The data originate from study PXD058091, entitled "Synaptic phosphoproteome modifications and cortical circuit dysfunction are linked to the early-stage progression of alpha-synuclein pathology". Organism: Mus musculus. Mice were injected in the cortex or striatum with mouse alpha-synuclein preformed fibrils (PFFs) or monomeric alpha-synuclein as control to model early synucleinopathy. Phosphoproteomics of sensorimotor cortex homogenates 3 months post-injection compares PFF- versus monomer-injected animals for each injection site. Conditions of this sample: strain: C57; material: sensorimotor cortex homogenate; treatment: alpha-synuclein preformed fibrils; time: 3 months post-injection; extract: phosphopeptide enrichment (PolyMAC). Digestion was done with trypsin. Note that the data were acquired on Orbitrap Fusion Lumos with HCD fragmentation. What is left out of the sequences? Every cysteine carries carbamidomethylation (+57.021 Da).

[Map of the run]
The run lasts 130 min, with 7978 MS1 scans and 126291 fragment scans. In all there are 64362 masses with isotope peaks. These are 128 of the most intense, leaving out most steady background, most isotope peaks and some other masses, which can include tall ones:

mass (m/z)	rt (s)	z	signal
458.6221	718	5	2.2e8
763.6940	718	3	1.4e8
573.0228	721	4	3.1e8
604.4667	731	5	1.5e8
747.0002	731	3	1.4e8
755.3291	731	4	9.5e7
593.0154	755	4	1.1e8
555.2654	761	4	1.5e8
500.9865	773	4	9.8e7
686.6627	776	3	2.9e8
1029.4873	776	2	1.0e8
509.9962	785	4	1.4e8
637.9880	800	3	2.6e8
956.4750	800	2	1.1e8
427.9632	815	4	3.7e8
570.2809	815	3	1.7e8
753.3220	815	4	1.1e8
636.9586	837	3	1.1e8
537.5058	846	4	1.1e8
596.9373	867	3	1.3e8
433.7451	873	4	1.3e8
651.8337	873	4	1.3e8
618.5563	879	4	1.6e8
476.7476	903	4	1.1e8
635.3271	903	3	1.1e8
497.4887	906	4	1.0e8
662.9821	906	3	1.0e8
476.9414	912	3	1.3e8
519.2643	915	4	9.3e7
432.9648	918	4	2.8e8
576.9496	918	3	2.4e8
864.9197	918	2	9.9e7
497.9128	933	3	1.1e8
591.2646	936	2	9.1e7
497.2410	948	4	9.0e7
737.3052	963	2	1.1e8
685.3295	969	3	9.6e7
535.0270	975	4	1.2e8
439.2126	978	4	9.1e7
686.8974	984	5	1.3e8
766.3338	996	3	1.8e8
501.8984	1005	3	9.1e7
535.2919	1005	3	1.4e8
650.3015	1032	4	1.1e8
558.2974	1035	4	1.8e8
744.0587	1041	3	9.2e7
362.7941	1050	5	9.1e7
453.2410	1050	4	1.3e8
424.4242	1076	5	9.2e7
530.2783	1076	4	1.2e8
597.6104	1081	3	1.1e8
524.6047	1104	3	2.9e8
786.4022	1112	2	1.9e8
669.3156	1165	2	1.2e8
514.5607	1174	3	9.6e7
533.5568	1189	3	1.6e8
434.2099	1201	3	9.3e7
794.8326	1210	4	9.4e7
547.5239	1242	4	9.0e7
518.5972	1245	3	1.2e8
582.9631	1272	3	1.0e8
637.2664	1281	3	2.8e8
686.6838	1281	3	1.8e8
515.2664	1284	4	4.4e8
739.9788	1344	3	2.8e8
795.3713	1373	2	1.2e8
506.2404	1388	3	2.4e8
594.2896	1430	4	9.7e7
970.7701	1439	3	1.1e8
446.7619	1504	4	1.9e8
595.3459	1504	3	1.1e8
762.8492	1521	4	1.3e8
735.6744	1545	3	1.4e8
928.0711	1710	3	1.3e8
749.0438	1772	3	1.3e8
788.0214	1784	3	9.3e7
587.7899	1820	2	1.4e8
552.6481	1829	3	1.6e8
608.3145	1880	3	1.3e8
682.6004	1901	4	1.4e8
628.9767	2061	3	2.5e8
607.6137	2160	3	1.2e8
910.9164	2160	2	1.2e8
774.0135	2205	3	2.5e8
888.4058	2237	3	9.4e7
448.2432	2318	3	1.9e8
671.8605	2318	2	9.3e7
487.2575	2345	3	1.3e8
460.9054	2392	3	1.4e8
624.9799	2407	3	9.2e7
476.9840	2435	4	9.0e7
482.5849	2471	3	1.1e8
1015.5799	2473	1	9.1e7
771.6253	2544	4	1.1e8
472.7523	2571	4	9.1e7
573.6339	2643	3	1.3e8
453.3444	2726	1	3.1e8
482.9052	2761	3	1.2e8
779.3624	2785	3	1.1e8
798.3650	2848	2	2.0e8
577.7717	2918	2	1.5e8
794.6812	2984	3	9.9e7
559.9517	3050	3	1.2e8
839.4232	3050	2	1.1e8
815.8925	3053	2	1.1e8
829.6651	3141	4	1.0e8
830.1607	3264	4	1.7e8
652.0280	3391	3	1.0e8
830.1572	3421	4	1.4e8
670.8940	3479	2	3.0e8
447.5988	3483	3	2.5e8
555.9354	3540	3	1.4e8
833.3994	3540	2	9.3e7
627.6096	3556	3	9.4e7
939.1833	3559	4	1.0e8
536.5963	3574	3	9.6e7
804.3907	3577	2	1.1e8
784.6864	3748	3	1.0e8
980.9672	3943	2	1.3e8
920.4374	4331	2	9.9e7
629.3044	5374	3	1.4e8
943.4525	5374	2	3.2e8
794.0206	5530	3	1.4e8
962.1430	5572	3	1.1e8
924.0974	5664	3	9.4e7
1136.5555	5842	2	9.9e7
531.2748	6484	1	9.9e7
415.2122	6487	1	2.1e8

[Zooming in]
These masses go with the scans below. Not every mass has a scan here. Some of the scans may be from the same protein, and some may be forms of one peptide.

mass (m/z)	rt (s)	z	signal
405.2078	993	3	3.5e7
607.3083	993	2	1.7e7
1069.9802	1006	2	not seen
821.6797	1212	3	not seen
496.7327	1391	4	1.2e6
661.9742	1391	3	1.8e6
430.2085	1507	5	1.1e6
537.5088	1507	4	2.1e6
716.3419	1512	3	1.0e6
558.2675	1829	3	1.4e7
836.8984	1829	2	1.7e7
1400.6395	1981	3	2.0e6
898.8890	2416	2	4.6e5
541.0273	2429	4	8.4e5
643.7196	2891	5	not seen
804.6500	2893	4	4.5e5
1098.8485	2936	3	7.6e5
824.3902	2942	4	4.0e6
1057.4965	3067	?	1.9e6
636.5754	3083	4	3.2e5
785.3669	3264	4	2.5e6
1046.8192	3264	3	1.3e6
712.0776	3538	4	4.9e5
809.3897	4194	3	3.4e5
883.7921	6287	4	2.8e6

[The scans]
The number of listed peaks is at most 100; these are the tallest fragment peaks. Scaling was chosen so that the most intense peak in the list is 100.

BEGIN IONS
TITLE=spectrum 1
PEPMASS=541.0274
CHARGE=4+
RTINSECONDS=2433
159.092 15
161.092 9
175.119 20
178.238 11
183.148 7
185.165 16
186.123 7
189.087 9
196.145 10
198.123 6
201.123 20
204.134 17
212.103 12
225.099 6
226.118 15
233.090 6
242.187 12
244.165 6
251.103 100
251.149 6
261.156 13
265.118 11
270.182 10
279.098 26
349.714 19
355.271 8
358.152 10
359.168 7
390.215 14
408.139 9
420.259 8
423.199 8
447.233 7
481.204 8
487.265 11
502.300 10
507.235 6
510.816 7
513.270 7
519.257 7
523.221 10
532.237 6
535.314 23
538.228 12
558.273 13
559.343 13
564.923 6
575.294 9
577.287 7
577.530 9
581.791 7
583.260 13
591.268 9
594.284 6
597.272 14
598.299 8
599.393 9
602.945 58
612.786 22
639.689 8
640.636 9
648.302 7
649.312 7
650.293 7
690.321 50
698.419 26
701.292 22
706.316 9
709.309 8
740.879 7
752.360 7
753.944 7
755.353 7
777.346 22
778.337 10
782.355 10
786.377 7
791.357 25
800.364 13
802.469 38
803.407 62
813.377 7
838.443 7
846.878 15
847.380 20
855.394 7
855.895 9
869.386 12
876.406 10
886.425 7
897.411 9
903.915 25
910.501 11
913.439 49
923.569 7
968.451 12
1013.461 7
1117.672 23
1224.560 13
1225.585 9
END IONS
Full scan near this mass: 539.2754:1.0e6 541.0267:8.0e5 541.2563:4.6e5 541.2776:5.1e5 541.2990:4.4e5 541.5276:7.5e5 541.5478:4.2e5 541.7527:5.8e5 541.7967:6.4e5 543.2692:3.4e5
Candidate peptides:
  IKLPQGYHPNHVEEEWGK | 99%
Protein: Microtubule-actin cross-linking factor 1, isoforms 1/2/3/4 (Macf1, Q9QXZ0)
Peak annotations: 159.092: imm W; 186.123: y(2)-H2O; 204.134: y(2); 242.187: b(2); 355.271: b(3); 358.152: internal-GYH; 390.215: y(3); 507.235: y(8)++; 519.257: y(4); 583.260: internal-PQGYH; 602.945: y(15)+++; 612.786: y(10)++; 640.636: y(16)+++; 648.302: y(5); 706.316: internal-PNHVEE; 777.346: y(6); 782.355: y(13)-H2O++; 791.357: y(13)++; 846.878: y(14)-NH3++; 847.380: y(14)-NH3++ isotope; 855.394: y(14)++; 855.895: y(14)++ isotope; 876.406: y(7); 886.425: b(15)++; 903.915: y(15)++; 1013.461: y(8); 1224.560: y(10)

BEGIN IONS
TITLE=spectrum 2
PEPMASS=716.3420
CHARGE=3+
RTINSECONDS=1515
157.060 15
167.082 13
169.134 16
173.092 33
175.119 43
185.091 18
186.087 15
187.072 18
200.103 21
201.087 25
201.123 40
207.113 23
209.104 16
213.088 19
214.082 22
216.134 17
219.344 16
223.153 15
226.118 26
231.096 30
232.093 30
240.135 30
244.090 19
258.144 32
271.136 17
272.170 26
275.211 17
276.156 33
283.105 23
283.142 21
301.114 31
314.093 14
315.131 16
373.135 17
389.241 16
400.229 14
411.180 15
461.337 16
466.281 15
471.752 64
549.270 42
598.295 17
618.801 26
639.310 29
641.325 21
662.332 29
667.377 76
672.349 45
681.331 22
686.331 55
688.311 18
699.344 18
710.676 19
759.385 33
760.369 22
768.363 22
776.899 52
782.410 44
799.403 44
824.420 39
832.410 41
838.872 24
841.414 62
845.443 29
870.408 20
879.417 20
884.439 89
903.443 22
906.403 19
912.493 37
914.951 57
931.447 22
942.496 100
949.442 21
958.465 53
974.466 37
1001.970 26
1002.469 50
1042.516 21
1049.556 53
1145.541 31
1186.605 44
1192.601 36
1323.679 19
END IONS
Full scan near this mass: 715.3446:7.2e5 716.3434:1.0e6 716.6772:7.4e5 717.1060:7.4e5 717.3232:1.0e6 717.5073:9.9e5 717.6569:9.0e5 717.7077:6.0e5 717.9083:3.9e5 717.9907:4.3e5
Candidate peptides:
  SGSSFETQHHHLLHCLEK | 99%
Protein: A-type voltage-gated potassium channel KCND2 (Kcnd2, Q9Z0V2)
Peak annotations: 214.082: b(3)-H2O; 232.093: b(3); 258.144: y(2)-H2O; 276.156: y(2); 301.114: b(4)-H2O; 389.241: y(3); 411.180: internal-LHC; 549.270: y(4); 639.310: y(15)+++; 662.332: y(10)++; 686.331: y(5); 710.676: p-NH3+++; 776.899: y(12)++; 799.403: y(6); 832.410: y(13)-H2O++; 841.414: y(13)++; 912.493: y(7); 914.951: y(14)++; 949.442: y(15)-H2O++; 958.465: y(15)++; 1001.970: y(16)++; 1002.469: y(16)++ isotope; 1049.556: y(8); 1186.605: y(9); 1323.679: y(10)

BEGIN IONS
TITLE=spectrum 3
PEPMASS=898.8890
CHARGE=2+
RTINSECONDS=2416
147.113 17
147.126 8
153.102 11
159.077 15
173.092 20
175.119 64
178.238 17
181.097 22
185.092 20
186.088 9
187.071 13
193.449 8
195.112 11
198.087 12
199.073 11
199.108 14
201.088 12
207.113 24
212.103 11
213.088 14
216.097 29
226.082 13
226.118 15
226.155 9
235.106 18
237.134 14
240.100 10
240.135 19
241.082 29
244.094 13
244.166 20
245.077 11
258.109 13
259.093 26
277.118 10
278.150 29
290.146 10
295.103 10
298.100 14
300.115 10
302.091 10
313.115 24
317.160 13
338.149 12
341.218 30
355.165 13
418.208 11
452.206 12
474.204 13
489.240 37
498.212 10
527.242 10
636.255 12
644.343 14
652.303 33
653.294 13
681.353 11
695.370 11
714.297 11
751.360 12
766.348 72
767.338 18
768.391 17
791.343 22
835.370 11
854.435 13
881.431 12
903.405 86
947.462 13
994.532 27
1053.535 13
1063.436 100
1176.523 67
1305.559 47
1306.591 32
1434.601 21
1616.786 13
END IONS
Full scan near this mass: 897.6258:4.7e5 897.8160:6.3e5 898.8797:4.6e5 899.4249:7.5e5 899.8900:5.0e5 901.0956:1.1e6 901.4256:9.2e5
Candidate peptides:
  GASFEELCHNYAQDR | 99%
Protein: Unconventional myosin-XVIIIa (Myo18a, Q9JMH9)
Peak annotations: 159.077: internal-AS; 175.119: y(1); 198.087: b(3)-H2O; 207.113: internal-SF-CO; 216.097: b(3); 235.106: internal-SF; 241.082: internal-EE-H2O; 244.094: internal-QD; 259.093: internal-EE; 277.118: internal-FE; 290.146: y(2); 418.208: y(3); 452.206: y(7)++; 489.240: y(4); 652.303: y(5); 766.348: y(6); 791.343: y(12)++; 903.405: y(7); 1063.436: y(8); 1176.523: y(9); 1305.559: y(10); 1434.601: y(11)

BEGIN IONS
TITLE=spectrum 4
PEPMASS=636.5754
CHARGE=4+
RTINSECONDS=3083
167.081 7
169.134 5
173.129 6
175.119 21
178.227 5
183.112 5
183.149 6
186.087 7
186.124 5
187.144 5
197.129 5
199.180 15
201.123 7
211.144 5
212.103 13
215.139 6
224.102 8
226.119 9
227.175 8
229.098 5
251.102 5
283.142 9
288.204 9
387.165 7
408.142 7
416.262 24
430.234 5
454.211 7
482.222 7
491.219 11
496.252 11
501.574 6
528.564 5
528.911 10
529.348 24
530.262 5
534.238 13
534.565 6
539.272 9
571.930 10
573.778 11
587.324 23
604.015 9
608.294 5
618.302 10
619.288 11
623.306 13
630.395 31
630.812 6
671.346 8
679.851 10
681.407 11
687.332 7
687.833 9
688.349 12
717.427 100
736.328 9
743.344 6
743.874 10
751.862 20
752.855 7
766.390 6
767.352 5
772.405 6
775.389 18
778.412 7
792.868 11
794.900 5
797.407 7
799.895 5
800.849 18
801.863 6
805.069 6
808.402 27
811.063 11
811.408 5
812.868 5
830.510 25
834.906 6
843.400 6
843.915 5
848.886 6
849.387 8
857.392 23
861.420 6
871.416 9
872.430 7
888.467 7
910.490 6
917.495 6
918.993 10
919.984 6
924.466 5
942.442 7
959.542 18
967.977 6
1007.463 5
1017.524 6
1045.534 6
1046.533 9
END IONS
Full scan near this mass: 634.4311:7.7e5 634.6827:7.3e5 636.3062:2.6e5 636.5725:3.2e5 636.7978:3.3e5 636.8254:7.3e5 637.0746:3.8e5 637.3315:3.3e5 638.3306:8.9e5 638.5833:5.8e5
Candidate peptides:
  IPNANVSGSHRGS[Phospho]VQELSTIQIR | 55%
  IPNANVSGS[Phospho]HRGSVQELSTIQIR | 30%
  IPNANVS[Phospho]GSHRGSVQELSTIQIR | 10%
The site of the modification is ambiguous.
Protein: A-type voltage-gated potassium channel KCND2 (Kcnd2, Q9Z0V2)
Peak annotations under the best match: 173.129: internal-LS-CO; 175.119: y(1); 183.112: internal-LS-H2O; 183.149: a(2); 186.087: internal-NA; 187.144: internal-TI-CO; 197.129: internal-TI-H2O; 201.123: internal-LS; 211.144: b(2); 212.103: internal-PN; 215.139: internal-TI; 283.142: internal-PNA; 288.204: y(2); 416.262: y(3); 496.252: internal-PNANV; 528.911: b(15)+++; 529.348: y(4); 571.930: b(16)+++; 630.395: y(5); 679.851: b(14)-H3PO4++; 717.427: y(6); 743.874: b(15)-H3PO4++; 775.389: y(13)-NH3++; 792.868: b(15)++; 808.402: b(16)-H3PO4++; 830.510: y(7); 843.915: y(14)-NH3++; 857.392: b(16)++; 918.993: y(17)-H3PO4++; 924.466: y(16)++; 967.977: y(17)++

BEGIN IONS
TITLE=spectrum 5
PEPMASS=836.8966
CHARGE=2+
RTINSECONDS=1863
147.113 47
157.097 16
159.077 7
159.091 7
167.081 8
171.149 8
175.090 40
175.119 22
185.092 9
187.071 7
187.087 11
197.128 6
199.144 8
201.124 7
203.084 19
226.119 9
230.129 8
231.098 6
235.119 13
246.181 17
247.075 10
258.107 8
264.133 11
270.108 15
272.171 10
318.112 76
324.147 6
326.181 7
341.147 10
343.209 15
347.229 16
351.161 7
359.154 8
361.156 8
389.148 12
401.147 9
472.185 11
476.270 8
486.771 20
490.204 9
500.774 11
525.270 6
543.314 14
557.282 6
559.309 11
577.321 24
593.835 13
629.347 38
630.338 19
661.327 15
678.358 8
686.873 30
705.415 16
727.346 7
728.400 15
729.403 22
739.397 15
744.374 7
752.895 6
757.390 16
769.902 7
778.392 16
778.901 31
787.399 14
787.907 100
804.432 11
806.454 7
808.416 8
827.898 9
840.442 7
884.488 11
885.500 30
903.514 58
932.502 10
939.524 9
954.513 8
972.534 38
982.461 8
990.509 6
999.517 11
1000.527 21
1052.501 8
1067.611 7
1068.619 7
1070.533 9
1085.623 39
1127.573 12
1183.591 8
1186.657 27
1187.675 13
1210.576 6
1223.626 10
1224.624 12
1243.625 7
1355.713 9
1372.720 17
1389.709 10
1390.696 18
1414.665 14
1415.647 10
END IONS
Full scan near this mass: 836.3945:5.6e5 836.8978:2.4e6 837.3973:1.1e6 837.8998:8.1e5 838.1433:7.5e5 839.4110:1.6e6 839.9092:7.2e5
Candidate peptides:
  AMDATLS[Phospho]PTKTETVK | 99%
Protein: Microtubule-actin cross-linking factor 1, isoforms 1/2/3/4 (Macf1, Q9QXZ0)
Peak annotations: 147.113: y(1); 159.077: internal-DA-CO; 175.090: a(2); 187.071: internal-DA; 201.124: internal-TV; 203.084: b(2); 231.098: internal-TE; 246.181: y(2); 247.075: internal-MD; 318.112: b(3); 347.229: y(3); 361.156: a(4); 389.148: b(4); 472.185: b(5)-H2O; 476.270: y(4); 486.771: y(9)-H3PO4++; 490.204: b(5); 543.314: y(10)-H3PO4++; 559.309: y(5)-H2O; 577.321: y(5); 593.835: y(11)-H3PO4++; 629.347: y(12)-H3PO4++; 686.873: y(13)-H3PO4++; 705.415: y(6); 727.346: y(13)-NH3++; 787.907: p-H3PO4++; 806.454: y(7); 827.898: p-H2O++; 885.500: y(8)-H2O; 903.514: y(8); 972.534: y(9)-H3PO4; 1052.501: y(9)-H2O; 1085.623: y(10)-H3PO4; 1183.591: y(10); 1186.657: y(11)-H3PO4; 1372.720: y(13)-H3PO4

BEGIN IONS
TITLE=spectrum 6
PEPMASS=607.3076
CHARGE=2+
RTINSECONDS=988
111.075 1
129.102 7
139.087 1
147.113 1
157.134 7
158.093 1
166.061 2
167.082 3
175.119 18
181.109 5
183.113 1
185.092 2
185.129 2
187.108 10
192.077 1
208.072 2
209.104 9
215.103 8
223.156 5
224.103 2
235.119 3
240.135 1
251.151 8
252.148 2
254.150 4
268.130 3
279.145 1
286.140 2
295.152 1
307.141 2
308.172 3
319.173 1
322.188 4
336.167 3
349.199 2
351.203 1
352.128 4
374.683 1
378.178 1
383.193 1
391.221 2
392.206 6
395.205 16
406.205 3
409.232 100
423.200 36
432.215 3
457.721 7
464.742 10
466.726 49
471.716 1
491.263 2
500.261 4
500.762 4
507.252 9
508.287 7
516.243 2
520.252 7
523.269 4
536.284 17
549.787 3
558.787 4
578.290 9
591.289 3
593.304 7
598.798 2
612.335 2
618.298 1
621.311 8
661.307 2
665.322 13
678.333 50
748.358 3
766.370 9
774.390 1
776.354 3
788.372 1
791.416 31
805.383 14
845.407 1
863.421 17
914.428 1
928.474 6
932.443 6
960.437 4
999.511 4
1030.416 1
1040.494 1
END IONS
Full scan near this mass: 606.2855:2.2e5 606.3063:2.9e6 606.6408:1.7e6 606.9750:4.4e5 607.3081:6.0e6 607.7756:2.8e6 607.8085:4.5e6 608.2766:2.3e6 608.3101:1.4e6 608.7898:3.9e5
Candidate peptides:
  DVAHLGPDPHR | 99%
Protein: Dihydropyrimidinase-related protein 2 (Dpysl2, A0AAQ4VMY7)
Peak annotations: 158.093: y(1)-NH3; 175.119: y(1); 181.109: internal-AH-CO; 187.108: a(2); 209.104: internal-AH; 215.103: b(2); 223.156: internal-HL-CO; 235.119: internal-PH; 251.151: internal-HL; 268.130: b(3)-H2O; 286.140: b(3); 295.152: y(2)-NH3; 308.172: internal-VAH; 322.188: internal-AHL; 383.193: internal-LGPD; 391.221: y(3)-H2O; 392.206: y(3)-NH3; 395.205: a(4); 409.232: y(3); 423.200: b(4); 464.742: y(8)++; 500.261: y(9)++; 500.762: y(9)++ isotope; 508.287: a(5); 520.252: b(10)++; 536.284: b(5); 593.304: b(6); 598.798: p-NH3++; 621.311: y(5); 661.307: y(6)-NH3; 678.333: y(6); 774.390: y(7)-NH3; 791.416: y(7); 805.383: b(8); 928.474: y(8); 999.511: y(9)

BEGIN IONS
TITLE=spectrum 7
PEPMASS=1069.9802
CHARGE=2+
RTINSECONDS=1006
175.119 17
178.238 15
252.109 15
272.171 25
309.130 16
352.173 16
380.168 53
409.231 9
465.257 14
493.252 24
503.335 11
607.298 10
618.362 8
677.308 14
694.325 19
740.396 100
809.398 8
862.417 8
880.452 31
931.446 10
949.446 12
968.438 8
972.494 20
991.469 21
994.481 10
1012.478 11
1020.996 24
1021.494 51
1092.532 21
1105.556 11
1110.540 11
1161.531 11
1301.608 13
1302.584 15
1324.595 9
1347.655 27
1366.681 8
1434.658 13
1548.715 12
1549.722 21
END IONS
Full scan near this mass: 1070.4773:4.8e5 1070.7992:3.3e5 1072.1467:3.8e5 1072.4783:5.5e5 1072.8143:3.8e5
Candidate peptides:
  GGHGAINSPSAPDAS[Phospho]PPHHPR | 99%
Protein: non-specific serine/threonine protein kinase (Lmtk3, A0A3B2WCD2)
Peak annotations: 175.119: y(1); 252.109: b(3); 272.171: y(2); 309.130: b(4); 352.173: a(5); 380.168: b(5); 409.231: y(3); 465.257: a(6); 493.252: b(6); 607.298: b(7); 694.325: b(8); 740.396: y(6); 880.452: y(8)-H3PO4; 931.446: b(11)-H2O; 949.446: b(11); 1020.996: p-H3PO4++; 1021.494: p-H3PO4++ isotope; 1092.532: y(10)-H3PO4; 1161.531: b(13); 1347.655: y(13)-H3PO4

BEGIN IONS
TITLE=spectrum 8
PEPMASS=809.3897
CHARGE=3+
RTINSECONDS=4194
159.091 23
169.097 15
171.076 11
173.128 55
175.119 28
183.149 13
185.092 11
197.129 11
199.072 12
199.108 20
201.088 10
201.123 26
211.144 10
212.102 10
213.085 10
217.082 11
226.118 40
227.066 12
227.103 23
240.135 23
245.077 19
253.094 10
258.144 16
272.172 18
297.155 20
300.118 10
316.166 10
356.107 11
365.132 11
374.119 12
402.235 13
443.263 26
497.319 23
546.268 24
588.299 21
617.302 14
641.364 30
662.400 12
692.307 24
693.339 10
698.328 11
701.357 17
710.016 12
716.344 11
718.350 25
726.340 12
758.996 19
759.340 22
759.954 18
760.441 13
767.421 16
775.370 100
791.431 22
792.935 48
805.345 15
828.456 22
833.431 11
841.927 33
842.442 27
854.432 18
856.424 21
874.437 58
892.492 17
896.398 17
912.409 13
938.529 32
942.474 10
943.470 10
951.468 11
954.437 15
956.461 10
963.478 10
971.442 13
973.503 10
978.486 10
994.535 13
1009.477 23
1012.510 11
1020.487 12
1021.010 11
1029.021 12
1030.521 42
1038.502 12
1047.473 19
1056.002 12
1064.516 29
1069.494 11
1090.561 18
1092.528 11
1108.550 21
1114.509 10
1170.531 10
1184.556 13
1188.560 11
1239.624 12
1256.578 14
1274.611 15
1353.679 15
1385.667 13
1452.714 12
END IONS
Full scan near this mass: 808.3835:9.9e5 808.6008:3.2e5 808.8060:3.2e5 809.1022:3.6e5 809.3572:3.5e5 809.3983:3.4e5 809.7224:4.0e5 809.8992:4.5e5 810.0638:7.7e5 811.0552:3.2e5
Candidate peptides:
  AAEDEEVPAFFKNLGS[Phospho]GSPKPR | 65%
  AAEDEEVPAFFKNLGSGS[Phospho]PKPR | 25%
The site of the modification is ambiguous.
Protein: Dihydropyrimidinase-related protein 2 (Dpysl2, A0AAQ4VMY7)
Peak annotations under the best match: 175.119: y(1); 272.172: y(2); 497.319: y(4); 641.364: y(6); 767.421: y(8)-H3PO4; 792.935: y(15)-H3PO4++; 841.927: y(15)++; 912.409: b(9); 978.486: y(9); 994.535: y(10)-H3PO4; 1020.487: y(18)++; 1029.021: b(20)-H3PO4++; 1069.494: b(20)-NH3++; 1092.528: y(10)

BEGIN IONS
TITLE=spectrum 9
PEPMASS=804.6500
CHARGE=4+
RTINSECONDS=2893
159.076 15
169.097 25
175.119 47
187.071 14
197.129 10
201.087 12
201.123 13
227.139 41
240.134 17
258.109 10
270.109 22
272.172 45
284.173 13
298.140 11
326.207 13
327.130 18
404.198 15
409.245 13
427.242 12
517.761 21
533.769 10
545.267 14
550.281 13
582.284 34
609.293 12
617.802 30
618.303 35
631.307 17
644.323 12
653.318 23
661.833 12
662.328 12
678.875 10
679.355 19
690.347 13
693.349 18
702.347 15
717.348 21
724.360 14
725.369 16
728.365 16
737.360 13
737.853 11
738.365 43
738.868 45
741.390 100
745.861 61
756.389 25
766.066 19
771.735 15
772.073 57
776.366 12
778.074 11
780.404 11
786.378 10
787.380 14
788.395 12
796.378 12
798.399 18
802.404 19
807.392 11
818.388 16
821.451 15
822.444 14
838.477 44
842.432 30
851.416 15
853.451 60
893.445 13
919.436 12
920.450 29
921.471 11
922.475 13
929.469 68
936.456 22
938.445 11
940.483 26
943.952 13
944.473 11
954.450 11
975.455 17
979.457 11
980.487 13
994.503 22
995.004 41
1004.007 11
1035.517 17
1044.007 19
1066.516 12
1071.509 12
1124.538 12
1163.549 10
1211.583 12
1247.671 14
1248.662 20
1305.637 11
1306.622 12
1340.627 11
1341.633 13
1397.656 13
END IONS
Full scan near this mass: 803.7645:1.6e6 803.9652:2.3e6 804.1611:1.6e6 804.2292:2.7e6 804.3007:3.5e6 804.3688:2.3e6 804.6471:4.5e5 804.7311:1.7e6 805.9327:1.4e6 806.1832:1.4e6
Candidate peptides:
  RQQHEQLNEAAQGILTGPGDMSPSASQVHK picked at isotope +1 | 99%
Protein: Microtubule-actin cross-linking factor 1, isoforms 1/2/3/4 (Macf1, Q9QXZ0)
Peak annotations: 270.109: internal-PGD; 284.173: y(2); 327.130: internal-GPGD; 404.198: b(6)++; 517.761: b(8)++; 550.281: b(4); 582.284: b(9)++; 609.293: b(10)-NH3++; 617.802: b(10)++; 618.303: b(10)++ isotope; 644.323: b(11)-H2O++; 653.318: b(11)++; 717.348: b(12)++; 745.861: b(13)++; 756.389: y(7); 802.404: b(14)++; 807.392: b(6); 853.451: y(8); 922.475: y(9)-H2O; 929.469: b(17)-NH3++; 940.483: y(9); 1071.509: y(10); 1163.549: b(9); 1305.637: b(11); 1340.627: y(13); 1341.633: y(13) isotope; 1397.656: y(14)

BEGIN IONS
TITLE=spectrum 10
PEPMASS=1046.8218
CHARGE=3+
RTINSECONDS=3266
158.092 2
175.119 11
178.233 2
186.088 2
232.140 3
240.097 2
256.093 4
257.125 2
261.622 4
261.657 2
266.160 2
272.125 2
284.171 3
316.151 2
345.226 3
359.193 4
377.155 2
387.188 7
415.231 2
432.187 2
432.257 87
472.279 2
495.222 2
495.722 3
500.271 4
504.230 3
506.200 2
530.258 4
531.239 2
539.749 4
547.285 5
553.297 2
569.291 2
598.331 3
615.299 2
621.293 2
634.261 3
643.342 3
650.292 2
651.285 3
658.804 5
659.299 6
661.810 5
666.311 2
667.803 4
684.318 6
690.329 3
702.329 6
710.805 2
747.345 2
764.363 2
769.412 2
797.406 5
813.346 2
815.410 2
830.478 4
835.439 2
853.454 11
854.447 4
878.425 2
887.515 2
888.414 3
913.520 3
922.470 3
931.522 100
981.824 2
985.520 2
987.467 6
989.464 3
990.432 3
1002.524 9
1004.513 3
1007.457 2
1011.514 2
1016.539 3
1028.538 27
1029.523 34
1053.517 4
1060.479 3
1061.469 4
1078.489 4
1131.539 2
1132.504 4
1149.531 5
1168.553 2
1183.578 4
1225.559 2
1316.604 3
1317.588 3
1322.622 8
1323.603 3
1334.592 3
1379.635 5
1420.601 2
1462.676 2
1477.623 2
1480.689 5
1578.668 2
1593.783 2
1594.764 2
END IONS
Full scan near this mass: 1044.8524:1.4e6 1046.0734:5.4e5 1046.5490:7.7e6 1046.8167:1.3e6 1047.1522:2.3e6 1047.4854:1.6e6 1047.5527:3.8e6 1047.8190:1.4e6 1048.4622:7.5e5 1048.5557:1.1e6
Candidate peptides:
  QQHEQLNEAAQGILTGPGDMS[Phospho]PSASQVHK | 98%
Protein: Microtubule-actin cross-linking factor 1, isoforms 1/2/3/4 (Macf1, Q9QXZ0)
Peak annotations: 240.097: b(2)-NH3; 257.125: b(2); 266.160: y(2)-H2O; 272.125: internal-EAA; 284.171: y(2); 377.155: b(3)-NH3; 495.222: b(8)-H2O++; 495.722: b(8)-NH3++; 504.230: b(8)++; 506.200: b(4)-NH3; 531.239: b(9)-NH3++; 539.749: b(9)++; 598.331: y(5); 634.261: b(5)-NH3; 651.285: b(5); 658.804: b(12)-H2O++; 659.299: b(12)-NH3++; 661.810: y(13)-H3PO4++; 667.803: b(12)++; 690.329: y(14)-H3PO4++; 710.805: y(13)++; 747.345: b(6)-NH3; 764.363: b(6); 835.439: y(8)-H2O; 853.454: y(8); 878.425: b(7); 922.470: y(9)-H3PO4; 990.432: b(8)-NH3; 1007.457: b(8); 1053.517: y(10)-H3PO4; 1060.479: b(9)-H2O; 1061.469: b(9)-NH3; 1078.489: b(9); 1132.504: b(10)-NH3; 1149.531: b(10); 1168.553: y(11)-H3PO4; 1225.559: y(12)-H3PO4; 1316.604: b(12)-H2O; 1317.588: b(12)-NH3; 1322.622: y(13)-H3PO4; 1334.592: b(12); 1379.635: y(14)-H3PO4; 1420.601: y(13); 1477.623: y(14); 1480.689: y(15)-H3PO4; 1578.668: y(15); 1593.783: y(16)-H3PO4

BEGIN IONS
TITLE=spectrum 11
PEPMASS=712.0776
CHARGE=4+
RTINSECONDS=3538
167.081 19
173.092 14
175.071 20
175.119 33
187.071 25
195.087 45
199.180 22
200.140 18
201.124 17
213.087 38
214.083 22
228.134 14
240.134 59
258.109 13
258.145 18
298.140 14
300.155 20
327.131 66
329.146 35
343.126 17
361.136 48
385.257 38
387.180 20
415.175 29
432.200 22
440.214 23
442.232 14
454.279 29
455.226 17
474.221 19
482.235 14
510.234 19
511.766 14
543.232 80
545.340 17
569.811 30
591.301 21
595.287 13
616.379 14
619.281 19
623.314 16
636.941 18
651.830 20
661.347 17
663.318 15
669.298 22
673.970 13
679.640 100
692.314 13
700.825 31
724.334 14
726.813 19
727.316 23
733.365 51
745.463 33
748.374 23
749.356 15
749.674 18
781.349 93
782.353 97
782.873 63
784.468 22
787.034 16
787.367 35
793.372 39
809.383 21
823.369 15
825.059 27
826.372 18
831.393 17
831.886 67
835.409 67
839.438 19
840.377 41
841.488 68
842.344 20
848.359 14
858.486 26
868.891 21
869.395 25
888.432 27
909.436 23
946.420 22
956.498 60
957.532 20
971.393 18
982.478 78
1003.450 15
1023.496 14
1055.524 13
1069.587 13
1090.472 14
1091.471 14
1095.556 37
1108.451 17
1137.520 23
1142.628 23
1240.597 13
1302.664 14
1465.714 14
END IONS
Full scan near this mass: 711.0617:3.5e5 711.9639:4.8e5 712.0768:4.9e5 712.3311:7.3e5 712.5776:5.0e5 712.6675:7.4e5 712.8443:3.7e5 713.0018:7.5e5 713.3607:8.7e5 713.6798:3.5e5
Candidate peptides:
  GSIILDSGHLS[Phospho]TASSSDDLKGEEGSFR | 20%
  GSIILDSGHLSTAS[Phospho]SSDDLKGEEGSFR | 20%
  GSIILDS[Phospho]GHLSTASSSDDLKGEEGSFR | 15%
  GSIILDSGHLST[Phospho]ASSSDDLKGEEGSFR | 15%
The site of the modification is ambiguous.
Protein: Unconventional myosin-XVIIIa (Myo18a, Q9JMH9), if the peptide is right
Peak annotations under the best match: 175.119: y(1); 240.134: b(3)-H2O; 258.145: b(3); 298.140: y(5)++; 455.226: y(8)++; 511.766: y(9)++; 595.287: y(5); 661.347: b(14)-H3PO4++; 724.334: y(6); 748.374: b(16)-H3PO4++; 781.349: y(7); 909.436: y(8)

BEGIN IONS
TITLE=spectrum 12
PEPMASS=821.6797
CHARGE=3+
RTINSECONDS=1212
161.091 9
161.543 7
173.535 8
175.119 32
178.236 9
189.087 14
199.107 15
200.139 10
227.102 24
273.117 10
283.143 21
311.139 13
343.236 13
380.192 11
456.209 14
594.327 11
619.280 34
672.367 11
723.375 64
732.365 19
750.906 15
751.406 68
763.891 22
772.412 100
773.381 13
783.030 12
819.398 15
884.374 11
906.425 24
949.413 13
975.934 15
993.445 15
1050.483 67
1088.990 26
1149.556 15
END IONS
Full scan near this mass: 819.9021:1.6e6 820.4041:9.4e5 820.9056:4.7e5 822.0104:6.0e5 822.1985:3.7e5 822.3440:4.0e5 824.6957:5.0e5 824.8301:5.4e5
Candidate peptides:
  STPESGES[Phospho]DKESVGSSSLGNEGSR | 35%
  STPES[Phospho]GESDKESVGSSSLGNEGSR | 35%
  STPESGESDKES[Phospho]VGSSSLGNEGSR | 25%
The site of the modification is ambiguous.
Protein: OTU domain-containing protein 7B (Otud7b, B2RUR8)
Peak annotations under the best match: 161.091: a(2); 175.119: y(1); 189.087: b(2); 273.117: y(5)-NH3++; 619.280: y(6); 732.365: y(7); 819.398: y(8); 906.425: y(9); 975.934: y(20)-H3PO4++; 993.445: y(10); 1050.483: y(11); 1088.990: y(22)-H3PO4++; 1149.556: y(12)

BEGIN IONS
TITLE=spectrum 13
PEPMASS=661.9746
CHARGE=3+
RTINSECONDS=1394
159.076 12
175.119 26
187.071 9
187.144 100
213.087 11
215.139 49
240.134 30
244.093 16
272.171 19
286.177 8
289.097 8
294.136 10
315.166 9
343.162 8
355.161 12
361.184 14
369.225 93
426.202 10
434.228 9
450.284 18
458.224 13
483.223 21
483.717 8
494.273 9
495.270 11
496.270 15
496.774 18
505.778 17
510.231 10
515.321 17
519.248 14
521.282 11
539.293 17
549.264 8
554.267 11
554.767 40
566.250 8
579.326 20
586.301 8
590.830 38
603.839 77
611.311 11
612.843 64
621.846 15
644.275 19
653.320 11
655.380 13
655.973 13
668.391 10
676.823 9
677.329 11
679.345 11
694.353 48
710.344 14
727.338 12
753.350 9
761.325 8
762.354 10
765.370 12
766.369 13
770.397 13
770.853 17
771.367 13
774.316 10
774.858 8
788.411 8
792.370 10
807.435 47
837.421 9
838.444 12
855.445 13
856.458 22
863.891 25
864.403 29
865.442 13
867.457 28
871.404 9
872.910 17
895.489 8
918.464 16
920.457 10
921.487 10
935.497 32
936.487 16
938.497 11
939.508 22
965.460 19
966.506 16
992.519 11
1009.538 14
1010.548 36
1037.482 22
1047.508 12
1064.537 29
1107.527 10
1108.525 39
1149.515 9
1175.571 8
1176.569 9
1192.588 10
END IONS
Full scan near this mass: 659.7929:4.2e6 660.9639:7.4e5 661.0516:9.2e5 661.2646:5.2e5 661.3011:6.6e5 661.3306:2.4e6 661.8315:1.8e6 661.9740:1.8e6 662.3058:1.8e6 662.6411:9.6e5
Candidate peptides:
  EKDASTCQEQLDEFRK | 99%
Protein: Microtubule-actin cross-linking factor 1, isoforms 1/2/3/4 (Macf1, Q9QXZ0)
Peak annotations: 240.134: b(2)-H2O; 315.166: internal-KDA; 355.161: b(3)-H2O; 426.202: b(4)-H2O; 450.284: y(3); 579.326: y(4); 655.973: p-H2O+++; 676.823: y(10)++; 677.329: y(5)-NH3; 694.353: y(5); 727.338: y(11)++; 770.853: y(12)++; 774.316: b(7)-H2O; 807.435: y(6); 863.891: y(14)++; 918.464: y(7)-NH3; 935.497: y(7); 1047.508: y(8)-NH3; 1064.537: y(8); 1175.571: y(9)-NH3; 1176.569: y(9)-NH3 isotope; 1192.588: y(9)

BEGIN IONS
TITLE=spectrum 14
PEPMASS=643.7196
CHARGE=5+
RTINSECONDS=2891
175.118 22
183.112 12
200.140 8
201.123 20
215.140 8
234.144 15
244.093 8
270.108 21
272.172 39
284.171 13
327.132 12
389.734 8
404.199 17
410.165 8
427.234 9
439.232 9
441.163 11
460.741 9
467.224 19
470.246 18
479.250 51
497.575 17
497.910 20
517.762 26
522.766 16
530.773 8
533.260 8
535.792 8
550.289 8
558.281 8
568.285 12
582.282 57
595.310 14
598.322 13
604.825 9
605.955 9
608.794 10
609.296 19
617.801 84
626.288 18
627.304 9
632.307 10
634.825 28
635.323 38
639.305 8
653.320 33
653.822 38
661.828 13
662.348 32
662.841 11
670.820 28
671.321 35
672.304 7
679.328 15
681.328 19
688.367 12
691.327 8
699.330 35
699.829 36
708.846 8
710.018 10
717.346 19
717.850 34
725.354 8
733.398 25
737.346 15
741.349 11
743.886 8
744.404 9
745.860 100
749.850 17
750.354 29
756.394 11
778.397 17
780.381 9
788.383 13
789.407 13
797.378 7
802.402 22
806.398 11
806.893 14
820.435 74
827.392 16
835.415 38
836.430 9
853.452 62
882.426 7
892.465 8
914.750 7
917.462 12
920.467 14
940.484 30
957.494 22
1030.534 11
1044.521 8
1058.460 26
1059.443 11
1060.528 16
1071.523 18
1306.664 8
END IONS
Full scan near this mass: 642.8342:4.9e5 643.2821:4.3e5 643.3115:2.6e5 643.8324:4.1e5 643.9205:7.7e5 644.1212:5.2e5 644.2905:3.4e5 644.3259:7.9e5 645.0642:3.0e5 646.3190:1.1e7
Compared with scan 10, the neutral mass is about 76.12 Da heavier. Shared peaks include scan 10's y(2), y(5) and y(8).
Candidate peptides:
  RQQHEQLNEAAQGILTGPGDMSPSASQVHK | 99%
Protein: Microtubule-actin cross-linking factor 1, isoforms 1/2/3/4 (Macf1, Q9QXZ0)
Peak annotations: 270.108: internal-PGD; 284.171: y(2); 327.132: internal-GPGD; 404.199: b(6)++; 427.234: y(8)++; 460.741: b(7)++; 497.575: b(13)+++; 497.910: b(13)+++ isotope; 517.762: b(8)++; 533.260: b(4)-NH3; 550.289: b(4); 582.282: b(9)++; 598.322: y(5); 608.794: b(10)-H2O++; 609.296: b(10)-NH3++; 617.801: b(10)++; 653.320: b(11)++; 653.822: b(11)++ isotope; 670.820: y(13)++; 671.321: y(13)++ isotope; 679.328: b(5); 699.330: y(14)++; 699.829: y(14)++ isotope; 708.846: b(12)-NH3++; 717.346: b(12)++; 737.346: b(13)-NH3++; 741.349: y(15)-NH3++; 745.860: b(13)++; 749.850: y(15)++; 750.354: y(15)++ isotope; 756.394: y(7); 797.378: y(16)-H2O++; 802.402: b(14)++; 806.398: y(16)++; 806.893: y(16)++ isotope; 836.430: y(8)-NH3; 853.452: y(8); 882.426: y(18)-H2O++; 920.467: b(7); 940.484: y(9); 1071.523: y(10)

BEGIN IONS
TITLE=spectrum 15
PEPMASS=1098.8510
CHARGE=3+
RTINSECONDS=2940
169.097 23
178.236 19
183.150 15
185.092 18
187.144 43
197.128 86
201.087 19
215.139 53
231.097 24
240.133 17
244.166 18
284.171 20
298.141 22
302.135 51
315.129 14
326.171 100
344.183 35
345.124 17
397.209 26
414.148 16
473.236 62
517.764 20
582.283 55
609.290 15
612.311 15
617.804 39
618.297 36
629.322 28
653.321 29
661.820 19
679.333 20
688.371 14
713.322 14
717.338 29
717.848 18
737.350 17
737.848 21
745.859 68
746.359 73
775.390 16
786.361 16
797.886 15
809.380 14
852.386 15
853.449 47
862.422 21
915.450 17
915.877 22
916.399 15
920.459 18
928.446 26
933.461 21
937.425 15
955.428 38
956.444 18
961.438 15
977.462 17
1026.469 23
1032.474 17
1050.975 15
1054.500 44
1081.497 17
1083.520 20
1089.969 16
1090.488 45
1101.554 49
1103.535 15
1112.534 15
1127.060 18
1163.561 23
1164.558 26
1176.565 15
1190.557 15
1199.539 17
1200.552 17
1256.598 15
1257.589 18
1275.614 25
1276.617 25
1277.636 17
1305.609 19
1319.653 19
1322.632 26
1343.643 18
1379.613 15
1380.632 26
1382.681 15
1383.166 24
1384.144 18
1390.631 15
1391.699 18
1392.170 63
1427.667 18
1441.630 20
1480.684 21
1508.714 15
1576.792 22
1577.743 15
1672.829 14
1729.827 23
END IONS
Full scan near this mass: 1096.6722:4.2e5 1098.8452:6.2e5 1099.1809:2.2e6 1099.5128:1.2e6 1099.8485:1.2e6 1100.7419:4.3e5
Against scan 14, the neutral mass is about 79.97 Da heavier. Shared peaks include that scan's b(8)++, b(9)++, b(10)++, b(11)++, b(12)++, b(13)++, y(2) and y(8).
Candidate peptides:
  RQQHEQLNEAAQGILTGPGDMS[Phospho]PSASQVHK | 85%
  RQQHEQLNEAAQGILT[Phospho]GPGDMSPSASQVHK | 5%
The site of the modification is ambiguous.
Protein: Microtubule-actin cross-linking factor 1, isoforms 1/2/3/4 (Macf1, Q9QXZ0)
Peak annotations under the best match: 284.171: y(2); 315.129: internal-NEA; 517.764: b(8)++; 582.283: b(9)++; 609.290: b(10)-NH3++; 617.804: b(10)++; 653.321: b(11)++; 661.820: y(13)-H3PO4++; 679.333: b(5); 717.338: b(12)++; 737.350: b(13)-NH3++; 737.848: b(13)-NH3++ isotope; 745.859: b(13)++; 746.359: b(13)++ isotope; 853.449: y(8); 920.459: b(7); 961.438: y(27)+++; 1163.561: b(9); 1164.558: b(9) isotope; 1277.636: a(11); 1305.609: b(11); 1322.632: y(13)-H3PO4; 1343.643: b(26)-H3PO4++; 1379.613: y(14)-H3PO4; 1480.684: y(15)-H3PO4

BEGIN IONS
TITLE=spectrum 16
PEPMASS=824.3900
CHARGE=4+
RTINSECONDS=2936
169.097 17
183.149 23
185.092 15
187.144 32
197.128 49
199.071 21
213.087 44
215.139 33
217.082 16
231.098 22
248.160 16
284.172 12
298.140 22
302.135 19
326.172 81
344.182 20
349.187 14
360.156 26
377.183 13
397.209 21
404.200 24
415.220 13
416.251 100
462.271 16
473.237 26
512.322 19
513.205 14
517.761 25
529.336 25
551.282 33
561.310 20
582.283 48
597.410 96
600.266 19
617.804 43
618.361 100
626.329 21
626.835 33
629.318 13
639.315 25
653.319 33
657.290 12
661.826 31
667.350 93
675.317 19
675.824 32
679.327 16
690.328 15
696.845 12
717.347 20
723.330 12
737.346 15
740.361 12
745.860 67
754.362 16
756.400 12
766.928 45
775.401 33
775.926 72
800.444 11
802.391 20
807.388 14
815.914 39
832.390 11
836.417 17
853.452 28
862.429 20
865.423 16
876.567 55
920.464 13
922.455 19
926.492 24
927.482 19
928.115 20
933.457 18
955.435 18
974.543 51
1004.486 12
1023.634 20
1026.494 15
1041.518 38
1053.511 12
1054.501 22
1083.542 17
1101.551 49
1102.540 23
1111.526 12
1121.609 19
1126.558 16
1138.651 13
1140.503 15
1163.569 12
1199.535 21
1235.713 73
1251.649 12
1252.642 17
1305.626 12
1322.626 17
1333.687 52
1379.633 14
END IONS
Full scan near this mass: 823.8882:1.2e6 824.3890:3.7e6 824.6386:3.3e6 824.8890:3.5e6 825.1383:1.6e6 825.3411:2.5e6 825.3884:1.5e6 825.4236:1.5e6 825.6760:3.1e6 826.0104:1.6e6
Same neutral mass as scan 15, at another charge and at about the same time. Recurring here: scan 15's b(9)++, b(10)++, b(11), b(11)++, b(12)++, b(13)++, y(2) and y(8).
Candidate peptides:
  RQQHEQLNEAAQGILTGPGDMS[Phospho]PSASQVHK | 98%
Protein: Microtubule-actin cross-linking factor 1, isoforms 1/2/3/4 (Macf1, Q9QXZ0)
Peak annotations: 284.172: y(2); 404.200: b(6)++; 517.761: b(8)++; 582.283: b(9)++; 617.804: b(10)++; 653.319: b(11)++; 679.327: b(5); 690.328: y(14)-H3PO4++; 717.347: b(12)++; 737.346: b(13)-NH3++; 745.860: b(13)++; 756.400: y(7); 802.391: b(14)++; 807.388: b(6); 836.417: y(8)-NH3; 853.452: y(8); 920.464: b(7); 1053.511: y(10)-H3PO4; 1163.569: b(9); 1305.626: b(11); 1322.626: y(13)-H3PO4; 1379.633: y(14)-H3PO4

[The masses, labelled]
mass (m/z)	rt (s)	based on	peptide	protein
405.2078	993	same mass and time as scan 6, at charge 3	DVAHLGPDPHR	Dpysl2
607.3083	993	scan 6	DVAHLGPDPHR	Dpysl2
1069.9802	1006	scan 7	GGHGAINSPSAPDAS[Phospho]PPHHPR	Lmtk3
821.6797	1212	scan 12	STPESGES[Phospho]DKESVGSSSLGNEGSR (site uncertain)	Otud7b
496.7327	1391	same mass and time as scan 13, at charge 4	EKDASTCQEQLDEFRK	Macf1
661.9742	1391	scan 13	EKDASTCQEQLDEFRK	Macf1
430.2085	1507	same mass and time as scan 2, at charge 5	SGSSFETQHHHLLHCLEK	Kcnd2
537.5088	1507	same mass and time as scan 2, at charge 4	SGSSFETQHHHLLHCLEK	Kcnd2
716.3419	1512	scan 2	SGSSFETQHHHLLHCLEK	Kcnd2
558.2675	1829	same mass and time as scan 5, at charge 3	AMDATLS[Phospho]PTKTETVK	Macf1
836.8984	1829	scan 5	AMDATLS[Phospho]PTKTETVK	Macf1
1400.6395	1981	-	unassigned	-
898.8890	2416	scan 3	GASFEELCHNYAQDR	Myo18a
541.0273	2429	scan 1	IKLPQGYHPNHVEEEWGK	Macf1
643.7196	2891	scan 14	RQQHEQLNEAAQGILTGPGDMSPSASQVHK	Macf1
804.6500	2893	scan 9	RQQHEQLNEAAQGILTGPGDMSPSASQVHK picked at isotope +1	Macf1
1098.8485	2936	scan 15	RQQHEQLNEAAQGILTGPGDMS[Phospho]PSASQVHK (site uncertain)	Macf1
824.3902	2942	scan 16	RQQHEQLNEAAQGILTGPGDMS[Phospho]PSASQVHK	Macf1
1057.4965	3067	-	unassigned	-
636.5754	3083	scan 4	IPNANVSGSHRGS[Phospho]VQELSTIQIR (site uncertain)	Kcnd2
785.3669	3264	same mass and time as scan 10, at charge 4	QQHEQLNEAAQGILTGPGDMS[Phospho]PSASQVHK	Macf1
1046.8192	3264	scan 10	QQHEQLNEAAQGILTGPGDMS[Phospho]PSASQVHK	Macf1
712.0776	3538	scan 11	GSIILDSGHLS[Phospho]TASSSDDLKGEEGSFR (only a guess)	Myo18a, if the peptide is right
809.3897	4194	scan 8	AAEDEEVPAFFKNLGS[Phospho]GSPKPR (site uncertain)	Dpysl2
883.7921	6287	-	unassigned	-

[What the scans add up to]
- Scans 1, 5, 9, 10, 13, 14, 15 and 16: 5 peptides of Microtubule-actin cross-linking factor 1, isoforms 1/2/3/4 (Macf1, Q9QXZ0). These scans cover residues 390-407, 4281-4296, 4452-4466 and 4590-4619 of its 7354 residues.
- Scans 2 and 4: 2 peptides of A-type voltage-gated potassium channel KCND2 (Kcnd2, Q9Z0V2). These scans cover residues 470-487 and 540-562 of its 630 residues.
- Scans 6 and 8: 2 peptides of Dihydropyrimidinase-related protein 2 (Dpysl2, A0AAQ4VMY7). These scans cover residues 10-31 and 70-80 of its 673 residues.